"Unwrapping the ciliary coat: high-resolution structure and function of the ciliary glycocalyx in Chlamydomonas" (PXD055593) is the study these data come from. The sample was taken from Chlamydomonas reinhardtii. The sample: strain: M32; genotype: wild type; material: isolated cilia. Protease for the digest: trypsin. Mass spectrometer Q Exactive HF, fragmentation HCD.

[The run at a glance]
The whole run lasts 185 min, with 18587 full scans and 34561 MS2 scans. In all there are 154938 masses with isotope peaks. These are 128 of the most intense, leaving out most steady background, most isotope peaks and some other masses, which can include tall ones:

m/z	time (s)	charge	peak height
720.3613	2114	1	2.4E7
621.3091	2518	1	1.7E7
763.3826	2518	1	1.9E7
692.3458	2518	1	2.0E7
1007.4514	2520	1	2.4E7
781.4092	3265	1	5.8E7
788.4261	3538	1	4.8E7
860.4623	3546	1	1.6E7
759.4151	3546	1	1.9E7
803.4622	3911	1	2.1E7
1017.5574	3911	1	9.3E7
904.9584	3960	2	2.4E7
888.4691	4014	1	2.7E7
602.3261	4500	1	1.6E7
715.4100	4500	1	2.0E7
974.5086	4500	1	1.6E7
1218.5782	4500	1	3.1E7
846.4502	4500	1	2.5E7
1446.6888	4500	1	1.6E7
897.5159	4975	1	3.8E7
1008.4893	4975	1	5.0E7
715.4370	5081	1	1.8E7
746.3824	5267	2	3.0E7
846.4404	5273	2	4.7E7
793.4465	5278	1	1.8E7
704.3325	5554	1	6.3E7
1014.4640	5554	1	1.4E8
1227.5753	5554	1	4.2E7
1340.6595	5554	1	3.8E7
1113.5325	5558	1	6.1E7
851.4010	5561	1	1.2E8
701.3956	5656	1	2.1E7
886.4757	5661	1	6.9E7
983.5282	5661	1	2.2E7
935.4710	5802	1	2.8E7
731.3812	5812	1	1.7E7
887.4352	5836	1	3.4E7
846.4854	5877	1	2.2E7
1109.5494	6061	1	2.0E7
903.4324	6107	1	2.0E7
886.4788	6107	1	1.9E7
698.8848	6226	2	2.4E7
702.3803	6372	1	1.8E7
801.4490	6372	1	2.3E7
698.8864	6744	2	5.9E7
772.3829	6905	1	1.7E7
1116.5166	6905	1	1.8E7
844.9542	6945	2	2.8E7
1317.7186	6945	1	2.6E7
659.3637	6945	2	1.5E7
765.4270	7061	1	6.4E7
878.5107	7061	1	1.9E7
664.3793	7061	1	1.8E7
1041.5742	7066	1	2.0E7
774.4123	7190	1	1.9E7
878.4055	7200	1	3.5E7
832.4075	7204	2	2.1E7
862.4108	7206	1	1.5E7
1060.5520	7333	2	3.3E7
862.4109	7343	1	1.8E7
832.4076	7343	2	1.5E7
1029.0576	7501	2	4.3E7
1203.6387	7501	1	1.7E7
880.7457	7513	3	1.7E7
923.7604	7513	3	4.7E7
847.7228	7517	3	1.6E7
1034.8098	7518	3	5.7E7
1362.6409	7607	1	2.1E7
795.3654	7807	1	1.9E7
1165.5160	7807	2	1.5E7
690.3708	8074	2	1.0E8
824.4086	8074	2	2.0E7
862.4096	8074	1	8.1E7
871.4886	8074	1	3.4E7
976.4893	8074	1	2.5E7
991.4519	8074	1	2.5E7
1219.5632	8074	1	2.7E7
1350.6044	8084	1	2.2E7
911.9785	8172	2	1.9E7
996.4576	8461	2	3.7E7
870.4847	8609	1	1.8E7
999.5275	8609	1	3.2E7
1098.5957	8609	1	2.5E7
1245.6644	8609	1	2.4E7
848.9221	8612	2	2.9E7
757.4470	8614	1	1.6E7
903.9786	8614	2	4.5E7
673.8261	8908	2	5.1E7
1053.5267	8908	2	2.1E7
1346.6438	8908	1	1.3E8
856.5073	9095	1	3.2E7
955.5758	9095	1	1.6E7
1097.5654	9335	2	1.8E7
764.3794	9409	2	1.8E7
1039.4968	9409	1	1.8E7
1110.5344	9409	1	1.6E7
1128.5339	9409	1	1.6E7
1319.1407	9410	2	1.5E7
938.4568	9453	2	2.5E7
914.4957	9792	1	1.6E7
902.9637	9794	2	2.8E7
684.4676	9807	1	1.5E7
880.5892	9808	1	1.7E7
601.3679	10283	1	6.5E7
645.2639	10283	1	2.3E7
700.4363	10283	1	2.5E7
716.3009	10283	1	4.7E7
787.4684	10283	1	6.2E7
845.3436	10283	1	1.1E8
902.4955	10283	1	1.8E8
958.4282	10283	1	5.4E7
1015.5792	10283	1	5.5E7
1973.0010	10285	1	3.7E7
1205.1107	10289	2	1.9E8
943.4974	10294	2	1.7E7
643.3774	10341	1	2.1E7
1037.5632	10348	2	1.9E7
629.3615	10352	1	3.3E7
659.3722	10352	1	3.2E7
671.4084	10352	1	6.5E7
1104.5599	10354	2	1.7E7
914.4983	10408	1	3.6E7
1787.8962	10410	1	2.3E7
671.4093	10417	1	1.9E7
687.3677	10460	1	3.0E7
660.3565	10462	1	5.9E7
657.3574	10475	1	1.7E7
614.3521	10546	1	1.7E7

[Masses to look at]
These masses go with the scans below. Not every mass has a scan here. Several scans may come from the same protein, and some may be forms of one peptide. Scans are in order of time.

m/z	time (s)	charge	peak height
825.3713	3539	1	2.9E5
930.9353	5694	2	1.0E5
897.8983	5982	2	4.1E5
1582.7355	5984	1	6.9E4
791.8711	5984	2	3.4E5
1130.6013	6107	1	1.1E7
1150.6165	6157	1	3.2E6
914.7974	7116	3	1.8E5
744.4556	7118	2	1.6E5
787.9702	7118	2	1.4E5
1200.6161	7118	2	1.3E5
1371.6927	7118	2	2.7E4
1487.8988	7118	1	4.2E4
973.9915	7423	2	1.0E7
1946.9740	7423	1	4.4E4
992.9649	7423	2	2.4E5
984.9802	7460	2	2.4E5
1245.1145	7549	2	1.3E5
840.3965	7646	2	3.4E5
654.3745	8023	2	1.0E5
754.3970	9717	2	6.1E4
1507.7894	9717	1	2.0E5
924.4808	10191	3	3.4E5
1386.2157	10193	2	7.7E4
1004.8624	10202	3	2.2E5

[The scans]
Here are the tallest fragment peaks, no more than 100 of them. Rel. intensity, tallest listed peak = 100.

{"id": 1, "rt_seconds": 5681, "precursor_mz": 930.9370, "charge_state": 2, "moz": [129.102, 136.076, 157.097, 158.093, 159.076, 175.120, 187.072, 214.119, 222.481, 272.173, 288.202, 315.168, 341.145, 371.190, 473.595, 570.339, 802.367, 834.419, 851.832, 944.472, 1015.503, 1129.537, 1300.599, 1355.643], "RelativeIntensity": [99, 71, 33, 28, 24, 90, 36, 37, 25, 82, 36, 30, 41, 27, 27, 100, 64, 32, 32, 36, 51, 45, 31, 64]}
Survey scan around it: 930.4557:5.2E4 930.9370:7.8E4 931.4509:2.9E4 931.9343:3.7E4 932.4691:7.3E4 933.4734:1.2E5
Suggested sequence: GVGEYPENAC[+57.0215]VDLANPR - 99%
Explained peaks: 570.34 y5; 129.10 a2; 175.12 y1; 272.17 y2; 136.08 imm Y; 1355.64 y12; 1015.50 y9; 1129.54 y10; 341.15 int PEN; 214.12 b3; 187.07 int GE; 944.47 y8; 157.10 b2; 158.09 y1-NH3; 159.08 int GE-CO

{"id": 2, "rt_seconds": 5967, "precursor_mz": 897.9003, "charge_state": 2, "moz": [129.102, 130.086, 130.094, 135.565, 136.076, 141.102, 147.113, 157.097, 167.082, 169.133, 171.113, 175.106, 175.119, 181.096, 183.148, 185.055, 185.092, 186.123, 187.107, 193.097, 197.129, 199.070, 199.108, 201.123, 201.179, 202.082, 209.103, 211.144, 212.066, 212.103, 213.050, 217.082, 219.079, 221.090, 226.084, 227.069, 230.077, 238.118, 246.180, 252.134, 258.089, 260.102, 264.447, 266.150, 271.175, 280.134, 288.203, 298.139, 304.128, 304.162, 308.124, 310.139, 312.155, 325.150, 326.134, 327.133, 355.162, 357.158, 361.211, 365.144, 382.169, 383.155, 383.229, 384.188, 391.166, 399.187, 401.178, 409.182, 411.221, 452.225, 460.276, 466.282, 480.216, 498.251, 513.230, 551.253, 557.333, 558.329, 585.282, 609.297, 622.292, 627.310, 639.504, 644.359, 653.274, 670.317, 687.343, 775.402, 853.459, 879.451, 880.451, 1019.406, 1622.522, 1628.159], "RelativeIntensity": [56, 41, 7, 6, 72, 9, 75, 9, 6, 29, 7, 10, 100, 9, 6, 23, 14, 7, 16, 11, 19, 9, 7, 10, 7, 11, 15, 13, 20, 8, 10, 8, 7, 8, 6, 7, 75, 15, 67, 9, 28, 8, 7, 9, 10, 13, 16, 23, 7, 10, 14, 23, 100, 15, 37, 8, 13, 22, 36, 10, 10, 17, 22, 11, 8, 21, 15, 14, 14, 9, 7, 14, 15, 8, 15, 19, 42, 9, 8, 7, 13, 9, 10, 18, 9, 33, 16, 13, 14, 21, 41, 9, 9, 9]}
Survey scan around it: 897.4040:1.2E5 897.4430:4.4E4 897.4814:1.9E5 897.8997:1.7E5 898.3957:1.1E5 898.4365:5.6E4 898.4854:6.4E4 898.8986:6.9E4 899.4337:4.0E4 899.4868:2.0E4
Suggested sequence: unassigned

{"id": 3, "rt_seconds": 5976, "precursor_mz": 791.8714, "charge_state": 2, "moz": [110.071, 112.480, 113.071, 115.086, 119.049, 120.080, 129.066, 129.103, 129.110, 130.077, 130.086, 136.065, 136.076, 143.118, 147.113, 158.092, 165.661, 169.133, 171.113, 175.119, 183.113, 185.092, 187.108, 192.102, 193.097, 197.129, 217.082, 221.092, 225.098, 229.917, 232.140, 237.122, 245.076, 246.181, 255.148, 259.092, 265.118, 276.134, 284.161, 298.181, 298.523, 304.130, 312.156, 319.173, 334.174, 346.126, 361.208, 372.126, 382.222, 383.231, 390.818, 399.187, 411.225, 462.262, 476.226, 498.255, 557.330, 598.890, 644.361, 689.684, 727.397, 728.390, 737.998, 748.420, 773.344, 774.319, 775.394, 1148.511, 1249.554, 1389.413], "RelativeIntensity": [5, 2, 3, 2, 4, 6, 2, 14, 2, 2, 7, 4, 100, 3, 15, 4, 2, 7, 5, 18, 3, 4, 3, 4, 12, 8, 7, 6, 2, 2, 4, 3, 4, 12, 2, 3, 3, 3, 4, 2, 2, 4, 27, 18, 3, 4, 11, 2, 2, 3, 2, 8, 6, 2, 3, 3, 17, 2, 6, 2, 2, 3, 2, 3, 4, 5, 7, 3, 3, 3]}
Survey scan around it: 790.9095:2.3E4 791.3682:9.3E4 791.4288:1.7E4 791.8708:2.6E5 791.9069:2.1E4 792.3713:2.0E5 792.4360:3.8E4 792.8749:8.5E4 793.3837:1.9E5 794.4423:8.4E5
Suggested sequence: LGYTDEEMSPVDVK - 99%
Explained peaks: 136.08 imm Y; 312.16 int PVD; 557.33 y5; 147.11 y1; 129.10 y1-H2O; 193.10 int GY-CO; 246.18 y2; 361.21 y3; 399.19 int SPVD; 197.13 int PV; 130.09 y1-NH3; 775.39 y7; 169.13 int PV-CO; 217.08 int TD; 644.36 y6; 221.09 int GY; 411.23 int PVDV; 171.11 b2; 245.08 int DE; 284.16 int SPV; 346.13 int TDE; 185.09 int SP; 265.12 int YT; 1148.51 y10; 1249.55 y11; 334.17 b3; 259.09 int EE; 143.12 a2; 237.12 int YT-CO

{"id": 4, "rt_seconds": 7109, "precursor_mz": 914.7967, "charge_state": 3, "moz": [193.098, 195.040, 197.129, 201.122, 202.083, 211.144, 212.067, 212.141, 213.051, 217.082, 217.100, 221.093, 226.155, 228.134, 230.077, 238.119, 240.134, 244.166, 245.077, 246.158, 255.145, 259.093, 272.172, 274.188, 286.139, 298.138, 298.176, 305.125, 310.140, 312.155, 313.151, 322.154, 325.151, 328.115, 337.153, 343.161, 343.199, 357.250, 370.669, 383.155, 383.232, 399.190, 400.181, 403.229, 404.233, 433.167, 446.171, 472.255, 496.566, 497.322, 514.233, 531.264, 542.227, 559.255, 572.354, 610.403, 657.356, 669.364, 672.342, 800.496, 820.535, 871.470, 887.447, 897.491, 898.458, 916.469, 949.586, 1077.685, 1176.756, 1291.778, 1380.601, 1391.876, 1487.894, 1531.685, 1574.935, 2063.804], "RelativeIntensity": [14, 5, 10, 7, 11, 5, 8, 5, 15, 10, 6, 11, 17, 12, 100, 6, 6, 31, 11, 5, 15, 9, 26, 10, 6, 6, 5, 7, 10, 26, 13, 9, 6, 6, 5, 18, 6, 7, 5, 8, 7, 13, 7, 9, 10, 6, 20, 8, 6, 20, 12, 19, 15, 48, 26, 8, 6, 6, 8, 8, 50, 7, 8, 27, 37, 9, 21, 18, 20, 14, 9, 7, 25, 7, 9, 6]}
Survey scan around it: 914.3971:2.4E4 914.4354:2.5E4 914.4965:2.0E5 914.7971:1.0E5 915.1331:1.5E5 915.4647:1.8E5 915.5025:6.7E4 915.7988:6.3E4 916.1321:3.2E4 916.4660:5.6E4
Suggested sequence: DNLGYTDEEMSPVDVKEPILPKPR - 99%
Explained peaks: 230.08 b2; 820.54 y7; 272.17 y2; 312.16 int PVD; 1487.89 y13; 949.59 y8; 1176.76 y10; 497.32 y4; 1077.69 y9; 343.16 b3; 255.15 y2-NH3; 213.05 b2-NH3; 1291.78 y11; 399.19 int SPVD; 202.08 a2; 1574.94 y14; 610.40 y5; 212.07 b2-H2O; 383.16 b4-NH3; 400.18 b4; 325.15 b3-H2O; 343.20 int DVK

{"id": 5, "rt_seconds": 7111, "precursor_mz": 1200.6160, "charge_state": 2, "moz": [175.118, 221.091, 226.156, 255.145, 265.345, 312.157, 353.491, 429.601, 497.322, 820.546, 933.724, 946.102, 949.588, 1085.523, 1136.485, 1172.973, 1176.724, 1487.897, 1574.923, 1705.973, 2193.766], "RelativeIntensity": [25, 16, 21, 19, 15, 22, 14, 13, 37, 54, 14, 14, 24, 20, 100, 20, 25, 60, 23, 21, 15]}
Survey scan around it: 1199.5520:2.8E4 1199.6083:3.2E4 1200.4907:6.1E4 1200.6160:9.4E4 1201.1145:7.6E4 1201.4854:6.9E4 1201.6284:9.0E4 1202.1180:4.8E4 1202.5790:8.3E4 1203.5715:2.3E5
Relative to scan 4, this peptide measures about 342.15 Da lighter. The two peak together, so the shorter may have broken off the longer in the ion source. Shared peaks include that scan's y4, y7, y8, y13 and y14.
Suggested sequence: GYTDEEMSPVDVKEPILPKPR - 90%
Explained peaks: 1487.90 y13; 820.55 y7; 497.32 y4; 175.12 y1; 1176.72 y10; 949.59 y8; 1574.92 y14; 312.16 int PVD; 226.16 int PK; 1705.97 y15; 255.15 y2-NH3; 221.09 b2

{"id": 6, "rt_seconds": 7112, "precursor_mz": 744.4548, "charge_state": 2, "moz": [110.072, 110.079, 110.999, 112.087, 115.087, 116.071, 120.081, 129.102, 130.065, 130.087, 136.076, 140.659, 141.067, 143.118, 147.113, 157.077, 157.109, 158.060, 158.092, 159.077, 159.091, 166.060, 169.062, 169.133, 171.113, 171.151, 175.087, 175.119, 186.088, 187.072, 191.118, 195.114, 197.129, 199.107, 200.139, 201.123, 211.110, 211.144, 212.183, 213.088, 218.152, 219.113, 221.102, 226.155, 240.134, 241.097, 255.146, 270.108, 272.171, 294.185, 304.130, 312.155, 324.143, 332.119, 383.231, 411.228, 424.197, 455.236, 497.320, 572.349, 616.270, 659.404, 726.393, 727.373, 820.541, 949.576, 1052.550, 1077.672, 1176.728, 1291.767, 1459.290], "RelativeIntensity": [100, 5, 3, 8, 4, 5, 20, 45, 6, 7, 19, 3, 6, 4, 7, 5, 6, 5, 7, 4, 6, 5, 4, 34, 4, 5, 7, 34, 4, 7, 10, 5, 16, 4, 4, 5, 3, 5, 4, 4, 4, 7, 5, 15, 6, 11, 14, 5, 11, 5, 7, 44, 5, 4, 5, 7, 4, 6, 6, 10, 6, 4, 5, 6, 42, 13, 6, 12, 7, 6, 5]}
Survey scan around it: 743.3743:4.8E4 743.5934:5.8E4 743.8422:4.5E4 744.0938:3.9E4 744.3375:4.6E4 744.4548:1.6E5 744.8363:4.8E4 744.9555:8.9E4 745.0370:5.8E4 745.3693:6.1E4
Against scan 5, the neutral mass is about 912.32 Da lighter. The two peak together, so the shorter may have broken off the longer in the ion source. Shared peaks include that scan's y1, y4, y7, y8 and y10.
Suggested sequence: PVDVKEPILPKPR - 99%
Explained peaks: 312.16 b3; 820.54 y7; 169.13 a2; 175.12 y1; 197.13 b2; 255.15 y2-NH3; 949.58 y8; 1077.67 y9; 272.17 y2; 112.09 imm R-NH3; 1176.73 y10; 158.09 y1-NH3; 411.23 b4; 1291.77 y11; 497.32 y4; 157.11 y1-H2O; 383.23 a4

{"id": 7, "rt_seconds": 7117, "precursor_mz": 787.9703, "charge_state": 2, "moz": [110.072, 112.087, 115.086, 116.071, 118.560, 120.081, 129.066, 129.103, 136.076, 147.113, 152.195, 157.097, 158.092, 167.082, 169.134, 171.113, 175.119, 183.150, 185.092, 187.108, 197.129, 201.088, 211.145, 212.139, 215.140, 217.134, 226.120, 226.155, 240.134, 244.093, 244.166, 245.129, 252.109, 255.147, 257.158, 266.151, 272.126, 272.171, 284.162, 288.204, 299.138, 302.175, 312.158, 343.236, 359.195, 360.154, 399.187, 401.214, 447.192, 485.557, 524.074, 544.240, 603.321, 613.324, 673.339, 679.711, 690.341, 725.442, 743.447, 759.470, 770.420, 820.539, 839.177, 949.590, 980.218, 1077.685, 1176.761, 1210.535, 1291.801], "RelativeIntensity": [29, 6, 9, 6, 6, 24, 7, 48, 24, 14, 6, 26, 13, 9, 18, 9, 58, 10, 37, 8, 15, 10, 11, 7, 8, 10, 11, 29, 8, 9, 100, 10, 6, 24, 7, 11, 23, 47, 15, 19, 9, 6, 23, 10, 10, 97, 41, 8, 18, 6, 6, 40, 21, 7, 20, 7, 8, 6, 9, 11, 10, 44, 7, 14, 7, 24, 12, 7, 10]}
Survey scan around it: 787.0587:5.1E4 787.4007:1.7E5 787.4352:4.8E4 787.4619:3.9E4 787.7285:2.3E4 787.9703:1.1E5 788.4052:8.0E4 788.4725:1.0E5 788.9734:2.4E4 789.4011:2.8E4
Relative to scan 6, this peptide measures about 87.03 Da heavier. Recurring here: scan 6's y1, y2, y7, y8 and y9. Shifted by that mass: scan 6's b2 to 284.16 (b3 here), b3 to 399.19 (b4 here).
Suggested sequence: SPVDVKEPILPKPR - 99%
Explained peaks: 175.12 y1; 272.17 y2; 820.54 y7; 399.19 b4; 185.09 b2; 157.10 a2; 255.15 y2-NH3; 1077.69 y9; 312.16 int PVD; 284.16 b3; 949.59 y8; 158.09 y1-NH3; 1176.76 y10; 266.15 b3-H2O; 167.08 b2-H2O; 112.09 imm R-NH3

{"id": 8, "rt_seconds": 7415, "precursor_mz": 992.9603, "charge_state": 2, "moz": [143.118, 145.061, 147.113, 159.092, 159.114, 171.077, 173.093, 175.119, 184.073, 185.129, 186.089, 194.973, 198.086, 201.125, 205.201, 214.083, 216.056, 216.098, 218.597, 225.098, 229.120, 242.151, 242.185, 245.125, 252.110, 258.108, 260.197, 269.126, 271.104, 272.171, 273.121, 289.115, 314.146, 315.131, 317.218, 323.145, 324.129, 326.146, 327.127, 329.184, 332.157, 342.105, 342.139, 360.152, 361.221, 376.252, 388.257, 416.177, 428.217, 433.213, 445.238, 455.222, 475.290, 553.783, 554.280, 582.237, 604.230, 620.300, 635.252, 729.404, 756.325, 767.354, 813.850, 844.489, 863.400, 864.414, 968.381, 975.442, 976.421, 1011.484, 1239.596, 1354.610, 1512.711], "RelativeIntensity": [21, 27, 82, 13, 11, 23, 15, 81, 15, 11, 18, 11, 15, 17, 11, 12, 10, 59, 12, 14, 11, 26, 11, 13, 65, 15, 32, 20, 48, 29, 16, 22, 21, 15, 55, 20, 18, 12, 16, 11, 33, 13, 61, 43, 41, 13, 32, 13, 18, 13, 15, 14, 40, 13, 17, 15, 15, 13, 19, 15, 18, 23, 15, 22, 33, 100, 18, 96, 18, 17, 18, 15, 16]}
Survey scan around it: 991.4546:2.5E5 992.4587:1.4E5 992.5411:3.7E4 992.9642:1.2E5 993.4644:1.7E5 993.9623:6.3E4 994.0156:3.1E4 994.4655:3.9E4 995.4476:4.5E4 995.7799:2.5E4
Suggested sequence: SGSGALTGDDLEAGLQSAGLK + a calcium ion in place of two protons (+37.947 Da) (site open) - 90%
Explained peaks: 147.11 y1; 342.14 b5-H2O; 216.10 int SGA; 317.22 y3; 271.10 b4-H2O; 360.15 b5; 475.29 y5; 332.16 a5; 388.26 y4; 260.20 y2; 145.06 b2; 242.15 int GAL; 844.49 y9; 289.12 b4; 1239.60 y12; 554.28 y11-NH3^2; 1011.48 y10; 273.12 int GSGA; 198.09 int SGA-H2O; 1354.61 y13; 455.22 b6-H2O; 553.78 y11-H2O^2; 620.30 y12^2; 214.08 b3-H2O; 329.18 int LQS; 242.19 y2-H2O

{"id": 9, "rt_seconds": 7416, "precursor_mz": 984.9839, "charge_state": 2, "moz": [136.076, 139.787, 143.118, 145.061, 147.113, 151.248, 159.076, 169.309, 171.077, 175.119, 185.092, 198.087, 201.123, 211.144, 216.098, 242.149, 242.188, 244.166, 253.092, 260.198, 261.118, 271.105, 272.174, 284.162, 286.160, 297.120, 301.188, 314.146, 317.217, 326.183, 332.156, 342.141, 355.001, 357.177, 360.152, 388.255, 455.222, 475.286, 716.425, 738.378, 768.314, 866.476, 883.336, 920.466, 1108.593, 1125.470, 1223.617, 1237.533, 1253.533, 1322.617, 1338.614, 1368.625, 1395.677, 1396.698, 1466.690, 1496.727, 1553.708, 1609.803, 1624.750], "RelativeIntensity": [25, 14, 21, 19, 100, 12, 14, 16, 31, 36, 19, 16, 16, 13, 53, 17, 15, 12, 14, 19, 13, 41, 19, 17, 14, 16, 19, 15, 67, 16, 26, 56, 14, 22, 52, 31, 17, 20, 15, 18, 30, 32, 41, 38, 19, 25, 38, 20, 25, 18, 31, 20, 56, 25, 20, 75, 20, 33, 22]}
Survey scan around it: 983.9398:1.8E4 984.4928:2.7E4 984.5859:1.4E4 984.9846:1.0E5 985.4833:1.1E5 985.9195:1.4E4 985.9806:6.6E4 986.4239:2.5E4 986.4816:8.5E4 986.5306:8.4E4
Relative to scan 8, the neutral mass is about 15.95 Da lighter. Recurring here: that scan's b2, b5, y1, y2, y3, y4 and y5. Moved by the same mass: scan 8's y12 to 1223.62.
Suggested sequence: SGSGALTGDDLEAGLQSAGLK + a sodium ion in place of a proton (+21.982 Da) (site open) - 90%
Explained peaks: 147.11 y1; 1496.73 y15; 317.22 y3; 1395.68 y14; 342.14 b5-H2O; 216.10 int QS; 360.15 b5; 271.11 b4-H2O; 1223.62 y12; 1609.80 y16; 388.26 y4; 332.16 a5; 1253.53 b14; 1125.47 b12; 475.29 y5; 145.06 b2; 1108.59 y11; 260.20 y2; 242.15 int LQ; 455.22 b6-H2O; 198.09 int QS-H2O; 716.43 y7; 242.19 y2-H2O; 159.08 int TG

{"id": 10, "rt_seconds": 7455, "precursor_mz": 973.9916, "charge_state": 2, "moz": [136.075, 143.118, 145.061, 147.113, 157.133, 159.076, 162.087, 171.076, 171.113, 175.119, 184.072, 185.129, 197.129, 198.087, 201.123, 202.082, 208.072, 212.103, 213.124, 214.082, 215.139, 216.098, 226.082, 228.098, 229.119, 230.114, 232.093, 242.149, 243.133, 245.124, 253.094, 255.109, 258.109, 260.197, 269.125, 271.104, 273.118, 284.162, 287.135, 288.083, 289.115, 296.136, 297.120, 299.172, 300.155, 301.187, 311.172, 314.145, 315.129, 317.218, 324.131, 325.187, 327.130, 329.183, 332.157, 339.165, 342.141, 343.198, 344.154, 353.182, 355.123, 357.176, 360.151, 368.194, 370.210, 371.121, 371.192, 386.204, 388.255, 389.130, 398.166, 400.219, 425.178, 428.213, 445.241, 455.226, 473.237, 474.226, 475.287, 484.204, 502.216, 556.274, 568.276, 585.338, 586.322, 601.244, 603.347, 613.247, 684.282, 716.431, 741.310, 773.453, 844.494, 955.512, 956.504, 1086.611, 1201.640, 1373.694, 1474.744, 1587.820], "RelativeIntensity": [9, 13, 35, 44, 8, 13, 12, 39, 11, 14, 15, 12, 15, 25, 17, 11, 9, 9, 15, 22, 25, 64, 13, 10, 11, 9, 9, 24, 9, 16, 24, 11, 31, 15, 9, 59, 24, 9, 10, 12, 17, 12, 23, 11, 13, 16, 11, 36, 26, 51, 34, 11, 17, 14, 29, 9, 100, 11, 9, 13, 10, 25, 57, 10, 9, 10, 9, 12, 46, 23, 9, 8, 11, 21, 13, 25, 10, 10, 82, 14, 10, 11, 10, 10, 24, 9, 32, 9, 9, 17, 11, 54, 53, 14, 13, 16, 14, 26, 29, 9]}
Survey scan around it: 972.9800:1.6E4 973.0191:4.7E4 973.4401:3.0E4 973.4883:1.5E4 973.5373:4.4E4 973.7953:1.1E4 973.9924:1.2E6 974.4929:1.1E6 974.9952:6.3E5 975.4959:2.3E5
Relative to scan 9, the neutral mass is about 21.98 Da lighter. Recurring here: that scan's b2, b5, y1, y2, y3, y4, y5 and y7. Shifted by that mass: scan 9's y11 to 1086.61, y12 to 1201.64, y14 to 1373.69, y15 to 1474.74, y16 to 1587.82.
Suggested sequence: SGSGALTGDDLEAGLQSAGLK - 99%
Explained peaks: 342.14 b5-H2O; 475.29 y5; 216.10 int QS; 271.10 b4-H2O; 360.15 b5; 773.45 y8; 844.49 y9; 317.22 y3; 388.26 y4; 147.11 y1; 145.06 b2; 603.35 y6; 258.11 int EAG; 332.16 a5; 1474.74 y15; 1373.69 y14; 198.09 int QS-H2O; 455.23 b6-H2O; 215.14 int LT; 586.32 y6-NH3; 242.15 int LQ; 273.12 int GSGA; 389.13 int TGDD; 214.08 b3-H2O; 289.12 b4; 716.43 y7; 201.12 int DL-CO; 1086.61 y11; 184.07 int GSG-H2O; 197.13 int LT-H2O; 260.20 y2; 329.18 int LQS; 955.51 y10-H2O; 1201.64 y12; 143.12 int GL-CO; 159.08 int TG; 445.24 a6; 956.50 y10-NH3; 288.08 int GDD; 185.13 int AL; 386.20 int GLQS; 556.27 b7-H2O; 202.08 int GSG; 343.20 int GALT; 311.17 int LQS-H2O; 299.17 int GLQ; 171.11 int GL; 229.12 int DL; 473.24 b6; 287.14 int QSA; 585.34 y6-H2O; 243.13 int LE; 371.19 int LEAG; 344.15 int QSAG; 232.09 b3; 269.13 int QSA-H2O; 370.21 int AGLQ; 1587.82 y16; 157.13 int AL-CO; 400.22 int LQSA

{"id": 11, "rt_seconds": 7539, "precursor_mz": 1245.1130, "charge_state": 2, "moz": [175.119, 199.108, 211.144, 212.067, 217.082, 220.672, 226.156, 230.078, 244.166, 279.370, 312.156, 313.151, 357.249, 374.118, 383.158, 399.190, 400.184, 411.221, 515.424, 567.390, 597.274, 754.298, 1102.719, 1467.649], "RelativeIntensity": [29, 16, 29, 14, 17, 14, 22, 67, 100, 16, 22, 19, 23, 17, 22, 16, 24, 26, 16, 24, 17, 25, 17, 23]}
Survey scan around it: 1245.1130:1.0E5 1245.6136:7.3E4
Against scan 4, the neutral mass is about 253.16 Da lighter. Shared peaks include that scan's b2 and b4. Moved by the same mass: that scan's y4 to 244.17 (y2 here), y5 to 357.25 (y3 here), y7 to 567.39 (y5 here).
Suggested sequence: DNLGYTDEEMSPVDVKEPILPK - 60%
Explained peaks: 244.17 y2; 230.08 b2; 211.14 int PI; 411.22 int PVDV; 400.18 b4; 567.39 y5; 357.25 y3; 312.16 int PVD; 226.16 y2-H2O; 383.16 b4-NH3; 374.12 int DEE; 217.08 int TD; 399.19 int SPVD; 212.07 b2-H2O

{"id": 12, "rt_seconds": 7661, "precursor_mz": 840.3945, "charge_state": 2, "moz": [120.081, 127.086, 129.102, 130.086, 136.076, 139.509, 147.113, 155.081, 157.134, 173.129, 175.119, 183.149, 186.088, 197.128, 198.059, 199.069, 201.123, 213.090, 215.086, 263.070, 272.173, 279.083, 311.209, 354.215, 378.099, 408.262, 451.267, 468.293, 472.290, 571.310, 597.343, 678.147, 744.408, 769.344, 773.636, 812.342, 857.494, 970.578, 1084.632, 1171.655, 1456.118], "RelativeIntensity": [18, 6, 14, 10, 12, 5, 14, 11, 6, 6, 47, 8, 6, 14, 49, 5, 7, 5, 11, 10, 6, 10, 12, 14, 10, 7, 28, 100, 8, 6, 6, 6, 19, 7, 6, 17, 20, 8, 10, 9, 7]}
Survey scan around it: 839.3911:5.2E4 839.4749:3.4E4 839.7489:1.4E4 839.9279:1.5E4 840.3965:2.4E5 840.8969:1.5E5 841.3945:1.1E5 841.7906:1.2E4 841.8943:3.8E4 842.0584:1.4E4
Suggested sequence: M[+15.9949]MDDSNLIFEPPVR - 50% / MM[+15.9949]DDSNLIFEPPVR - 45%
Positional isomers that this scan does not fully resolve.
Explained peaks for the first candidate: 468.29 y4; 175.12 y1; 451.27 y4-NH3; 857.49 y7; 744.41 y6; 120.08 imm F; 197.13 int PV; 354.22 y3-NH3; 215.09 b2-CH4SO; 1084.63 y9; 279.08 b2; 1171.66 y10; 970.58 y8; 597.34 y5

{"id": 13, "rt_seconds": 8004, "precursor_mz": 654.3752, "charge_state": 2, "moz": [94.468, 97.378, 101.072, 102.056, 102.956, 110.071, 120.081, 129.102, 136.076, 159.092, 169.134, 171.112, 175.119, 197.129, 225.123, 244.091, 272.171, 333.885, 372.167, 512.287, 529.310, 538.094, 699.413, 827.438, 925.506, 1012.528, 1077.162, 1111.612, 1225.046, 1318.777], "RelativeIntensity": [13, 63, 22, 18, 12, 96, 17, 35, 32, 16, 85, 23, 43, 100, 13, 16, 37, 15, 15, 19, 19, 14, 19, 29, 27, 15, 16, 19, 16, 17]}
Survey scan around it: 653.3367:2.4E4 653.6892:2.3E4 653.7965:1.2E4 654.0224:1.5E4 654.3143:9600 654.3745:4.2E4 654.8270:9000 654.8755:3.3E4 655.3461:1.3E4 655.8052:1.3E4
Suggested sequence: PVVSPEAVPGSLR - 99%
Explained peaks: 197.13 b2; 169.13 a2; 175.12 y1; 925.51 y9; 512.29 y5-NH3; 699.41 y7; 529.31 y5; 1111.61 y11; 102.06 imm E; 1012.53 y10

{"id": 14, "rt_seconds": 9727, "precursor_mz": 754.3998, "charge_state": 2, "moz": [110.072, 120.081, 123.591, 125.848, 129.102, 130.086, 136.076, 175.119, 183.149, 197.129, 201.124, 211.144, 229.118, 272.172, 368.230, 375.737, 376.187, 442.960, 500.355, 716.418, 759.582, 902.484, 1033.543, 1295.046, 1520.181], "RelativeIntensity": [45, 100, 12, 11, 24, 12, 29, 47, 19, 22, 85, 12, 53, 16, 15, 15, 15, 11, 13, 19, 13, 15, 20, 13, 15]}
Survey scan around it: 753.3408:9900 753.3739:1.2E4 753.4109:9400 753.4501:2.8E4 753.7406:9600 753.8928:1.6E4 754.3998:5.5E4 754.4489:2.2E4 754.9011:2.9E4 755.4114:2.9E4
Suggested sequence: DIFVMADTDVLIR - 99%
Explained peaks: 120.08 imm F; 201.12 a2; 229.12 b2; 175.12 y1; 1033.54 y9; 376.19 b3; 500.36 y4

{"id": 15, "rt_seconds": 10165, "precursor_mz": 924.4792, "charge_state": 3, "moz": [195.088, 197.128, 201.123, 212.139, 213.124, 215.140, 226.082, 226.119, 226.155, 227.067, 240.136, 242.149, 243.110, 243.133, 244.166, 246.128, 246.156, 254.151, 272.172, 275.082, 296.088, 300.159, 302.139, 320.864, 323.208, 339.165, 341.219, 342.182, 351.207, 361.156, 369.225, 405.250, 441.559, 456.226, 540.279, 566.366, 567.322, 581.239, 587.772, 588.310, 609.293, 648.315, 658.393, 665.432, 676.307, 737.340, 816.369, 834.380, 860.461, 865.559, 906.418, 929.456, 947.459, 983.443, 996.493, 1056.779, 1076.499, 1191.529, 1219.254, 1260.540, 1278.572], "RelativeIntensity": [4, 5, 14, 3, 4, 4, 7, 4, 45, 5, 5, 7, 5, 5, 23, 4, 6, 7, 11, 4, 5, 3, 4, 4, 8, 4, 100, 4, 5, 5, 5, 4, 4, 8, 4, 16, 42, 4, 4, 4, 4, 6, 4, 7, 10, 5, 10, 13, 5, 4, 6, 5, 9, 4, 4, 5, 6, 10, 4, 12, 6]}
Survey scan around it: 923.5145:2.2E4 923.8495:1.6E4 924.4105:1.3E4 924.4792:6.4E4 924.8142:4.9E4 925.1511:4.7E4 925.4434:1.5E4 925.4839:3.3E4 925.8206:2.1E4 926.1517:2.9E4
Suggested sequence: PPFNGYGTIEDSLQNC[+57.0215]LSLVPKPPK - 99%
Explained peaks: 341.22 y3; 226.16 y2-H2O; 244.17 y2; 566.37 y5; 201.12 int SL; 834.38 b8; 1260.54 b12-H2O; 1191.53 b11; 816.37 b8-H2O; 676.31 b6; 947.46 b9; 323.21 y3-H2O; 456.23 b4; 665.43 y6; 242.15 int LQ; 648.32 a6; 1076.50 b10; 1278.57 b12; 243.11 int QN; 361.16 int C[+57.0215]LS; 197.13 int VP; 929.46 b9-H2O; 243.13 int IE; 275.08 int NC[+57.0215]; 865.56 y8; 342.18 b3; 215.14 int TI

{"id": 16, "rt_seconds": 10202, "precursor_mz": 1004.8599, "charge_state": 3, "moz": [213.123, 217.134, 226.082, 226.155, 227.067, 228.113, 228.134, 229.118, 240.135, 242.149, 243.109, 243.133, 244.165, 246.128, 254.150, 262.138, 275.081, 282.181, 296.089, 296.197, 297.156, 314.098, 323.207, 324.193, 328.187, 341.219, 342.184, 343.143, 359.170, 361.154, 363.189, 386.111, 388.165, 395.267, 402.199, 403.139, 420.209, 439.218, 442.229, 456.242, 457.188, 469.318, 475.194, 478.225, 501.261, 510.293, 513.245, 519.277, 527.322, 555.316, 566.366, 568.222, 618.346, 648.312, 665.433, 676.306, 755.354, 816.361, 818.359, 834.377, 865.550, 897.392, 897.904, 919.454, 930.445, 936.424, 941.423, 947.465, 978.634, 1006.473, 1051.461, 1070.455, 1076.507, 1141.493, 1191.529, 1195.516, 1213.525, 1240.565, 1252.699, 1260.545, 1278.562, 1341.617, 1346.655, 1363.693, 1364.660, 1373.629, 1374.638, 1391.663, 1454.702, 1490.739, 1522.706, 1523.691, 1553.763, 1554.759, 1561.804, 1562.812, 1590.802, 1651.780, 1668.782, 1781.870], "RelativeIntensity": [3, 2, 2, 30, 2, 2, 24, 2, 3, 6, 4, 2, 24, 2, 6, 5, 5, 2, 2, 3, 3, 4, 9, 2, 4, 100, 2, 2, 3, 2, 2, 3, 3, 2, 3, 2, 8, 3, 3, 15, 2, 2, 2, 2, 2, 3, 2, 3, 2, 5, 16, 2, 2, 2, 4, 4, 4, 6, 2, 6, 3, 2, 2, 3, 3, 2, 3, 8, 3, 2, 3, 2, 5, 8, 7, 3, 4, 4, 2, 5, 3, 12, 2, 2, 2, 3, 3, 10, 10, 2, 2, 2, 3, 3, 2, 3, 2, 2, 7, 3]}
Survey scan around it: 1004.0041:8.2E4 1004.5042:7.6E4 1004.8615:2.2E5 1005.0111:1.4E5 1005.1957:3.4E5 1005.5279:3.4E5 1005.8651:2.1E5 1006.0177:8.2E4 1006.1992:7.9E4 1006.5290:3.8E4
Relative to scan 15, the neutral mass is about 241.14 Da heavier. Shared peaks include that scan's y2, y3, y5, y6 and y8.
Suggested sequence: AAVPPFNGYGTIEDSLQNC[+57.0215]LSLVPKPPK - 90%
Explained peaks: 341.22 y3; 226.16 y2-H2O; 244.17 y2; 566.37 y5; 323.21 y3-H2O; 242.15 b3; 665.43 y6; 676.31 int PPFNGY; 865.55 y8; 978.63 y9; 359.17 int PFN; 388.17 int NC[+57.0215]L; 1252.70 y11; 513.25 int PPFNG; 343.14 int C[+57.0215]LS-H2O; 403.14 int QNC[+57.0215]; 361.15 int C[+57.0215]LS; 618.35 y11-NH3^2; 342.18 int PPF; 475.19 int NC[+57.0215]LS; 324.19 y3-NH3

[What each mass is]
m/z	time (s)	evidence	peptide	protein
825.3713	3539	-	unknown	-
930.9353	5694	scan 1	GVGEYPENAC[+57.0215]VDLANPR	Guanylate cyclase domain-containing protein (A0A2K3CYA8)
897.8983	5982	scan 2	unknown	-
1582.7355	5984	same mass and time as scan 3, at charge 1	LGYTDEEMSPVDVK	RIB72 protein (Q8LKK4)
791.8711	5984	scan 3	LGYTDEEMSPVDVK	RIB72 protein (Q8LKK4)
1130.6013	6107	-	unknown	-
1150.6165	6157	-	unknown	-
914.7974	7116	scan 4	DNLGYTDEEMSPVDVKEPILPKPR	RIB72 protein (Q8LKK4)
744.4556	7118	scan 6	PVDVKEPILPKPR	RIB72 protein (Q8LKK4)
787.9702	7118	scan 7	SPVDVKEPILPKPR	RIB72 protein (Q8LKK4)
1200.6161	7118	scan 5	GYTDEEMSPVDVKEPILPKPR	RIB72 protein (Q8LKK4)
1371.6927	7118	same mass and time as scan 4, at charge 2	DNLGYTDEEMSPVDVKEPILPKPR	RIB72 protein (Q8LKK4)
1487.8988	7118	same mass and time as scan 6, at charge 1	PVDVKEPILPKPR	RIB72 protein (Q8LKK4)
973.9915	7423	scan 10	SGSGALTGDDLEAGLQSAGLK	RIB72 protein (Q8LKK4)
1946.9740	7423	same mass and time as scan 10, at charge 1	SGSGALTGDDLEAGLQSAGLK	RIB72 protein (Q8LKK4)
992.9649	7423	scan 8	SGSGALTGDDLEAGLQSAGLK and a calcium ion in place of two protons (+37.947 Da), position not fixed by the fragments	RIB72 protein (Q8LKK4)
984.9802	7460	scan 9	SGSGALTGDDLEAGLQSAGLK, carrying a sodium ion in place of a proton (+21.982 Da) at an undetermined site	RIB72 protein (Q8LKK4)
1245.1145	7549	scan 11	DNLGYTDEEMSPVDVKEPILPK (uncertain)	RIB72 protein (Q8LKK4), if the peptide is right
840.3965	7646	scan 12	M[+15.9949]MDDSNLIFEPPVR (site uncertain)	RIB72 protein (Q8LKK4)
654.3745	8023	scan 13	PVVSPEAVPGSLR	Guanylate cyclase domain-containing protein (A0A2K3CYA8)
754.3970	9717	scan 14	DIFVMADTDVLIR	RIB72 protein (Q8LKK4)
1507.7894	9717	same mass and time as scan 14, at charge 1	DIFVMADTDVLIR	RIB72 protein (Q8LKK4)
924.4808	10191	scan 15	PPFNGYGTIEDSLQNC[+57.0215]LSLVPKPPK	RIB72 protein (Q8LKK4)
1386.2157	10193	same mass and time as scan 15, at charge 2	PPFNGYGTIEDSLQNC[+57.0215]LSLVPKPPK	RIB72 protein (Q8LKK4)
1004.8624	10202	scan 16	AAVPPFNGYGTIEDSLQNC[+57.0215]LSLVPKPPK	RIB72 protein (Q8LKK4)

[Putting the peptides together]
- Scans 1 and 13: 2 peptides of Guanylate cyclase domain-containing protein (CHLRE_14g624450v5, A0A2K3CYA8). These scans cover residues 227-243 and 1598-1610 of its 2458 residues.
- Scans 3, 4, 5, 6, 7, 8, 9, 10, 12, 14, 15 and 16: 10 peptides of RIB72 protein (CHLRE_02g091700v5, Q8LKK4). These scans cover residues 381-432, 475-488, 548-560 and 583-603 of its 635 residues. Scan 11 may belong here too.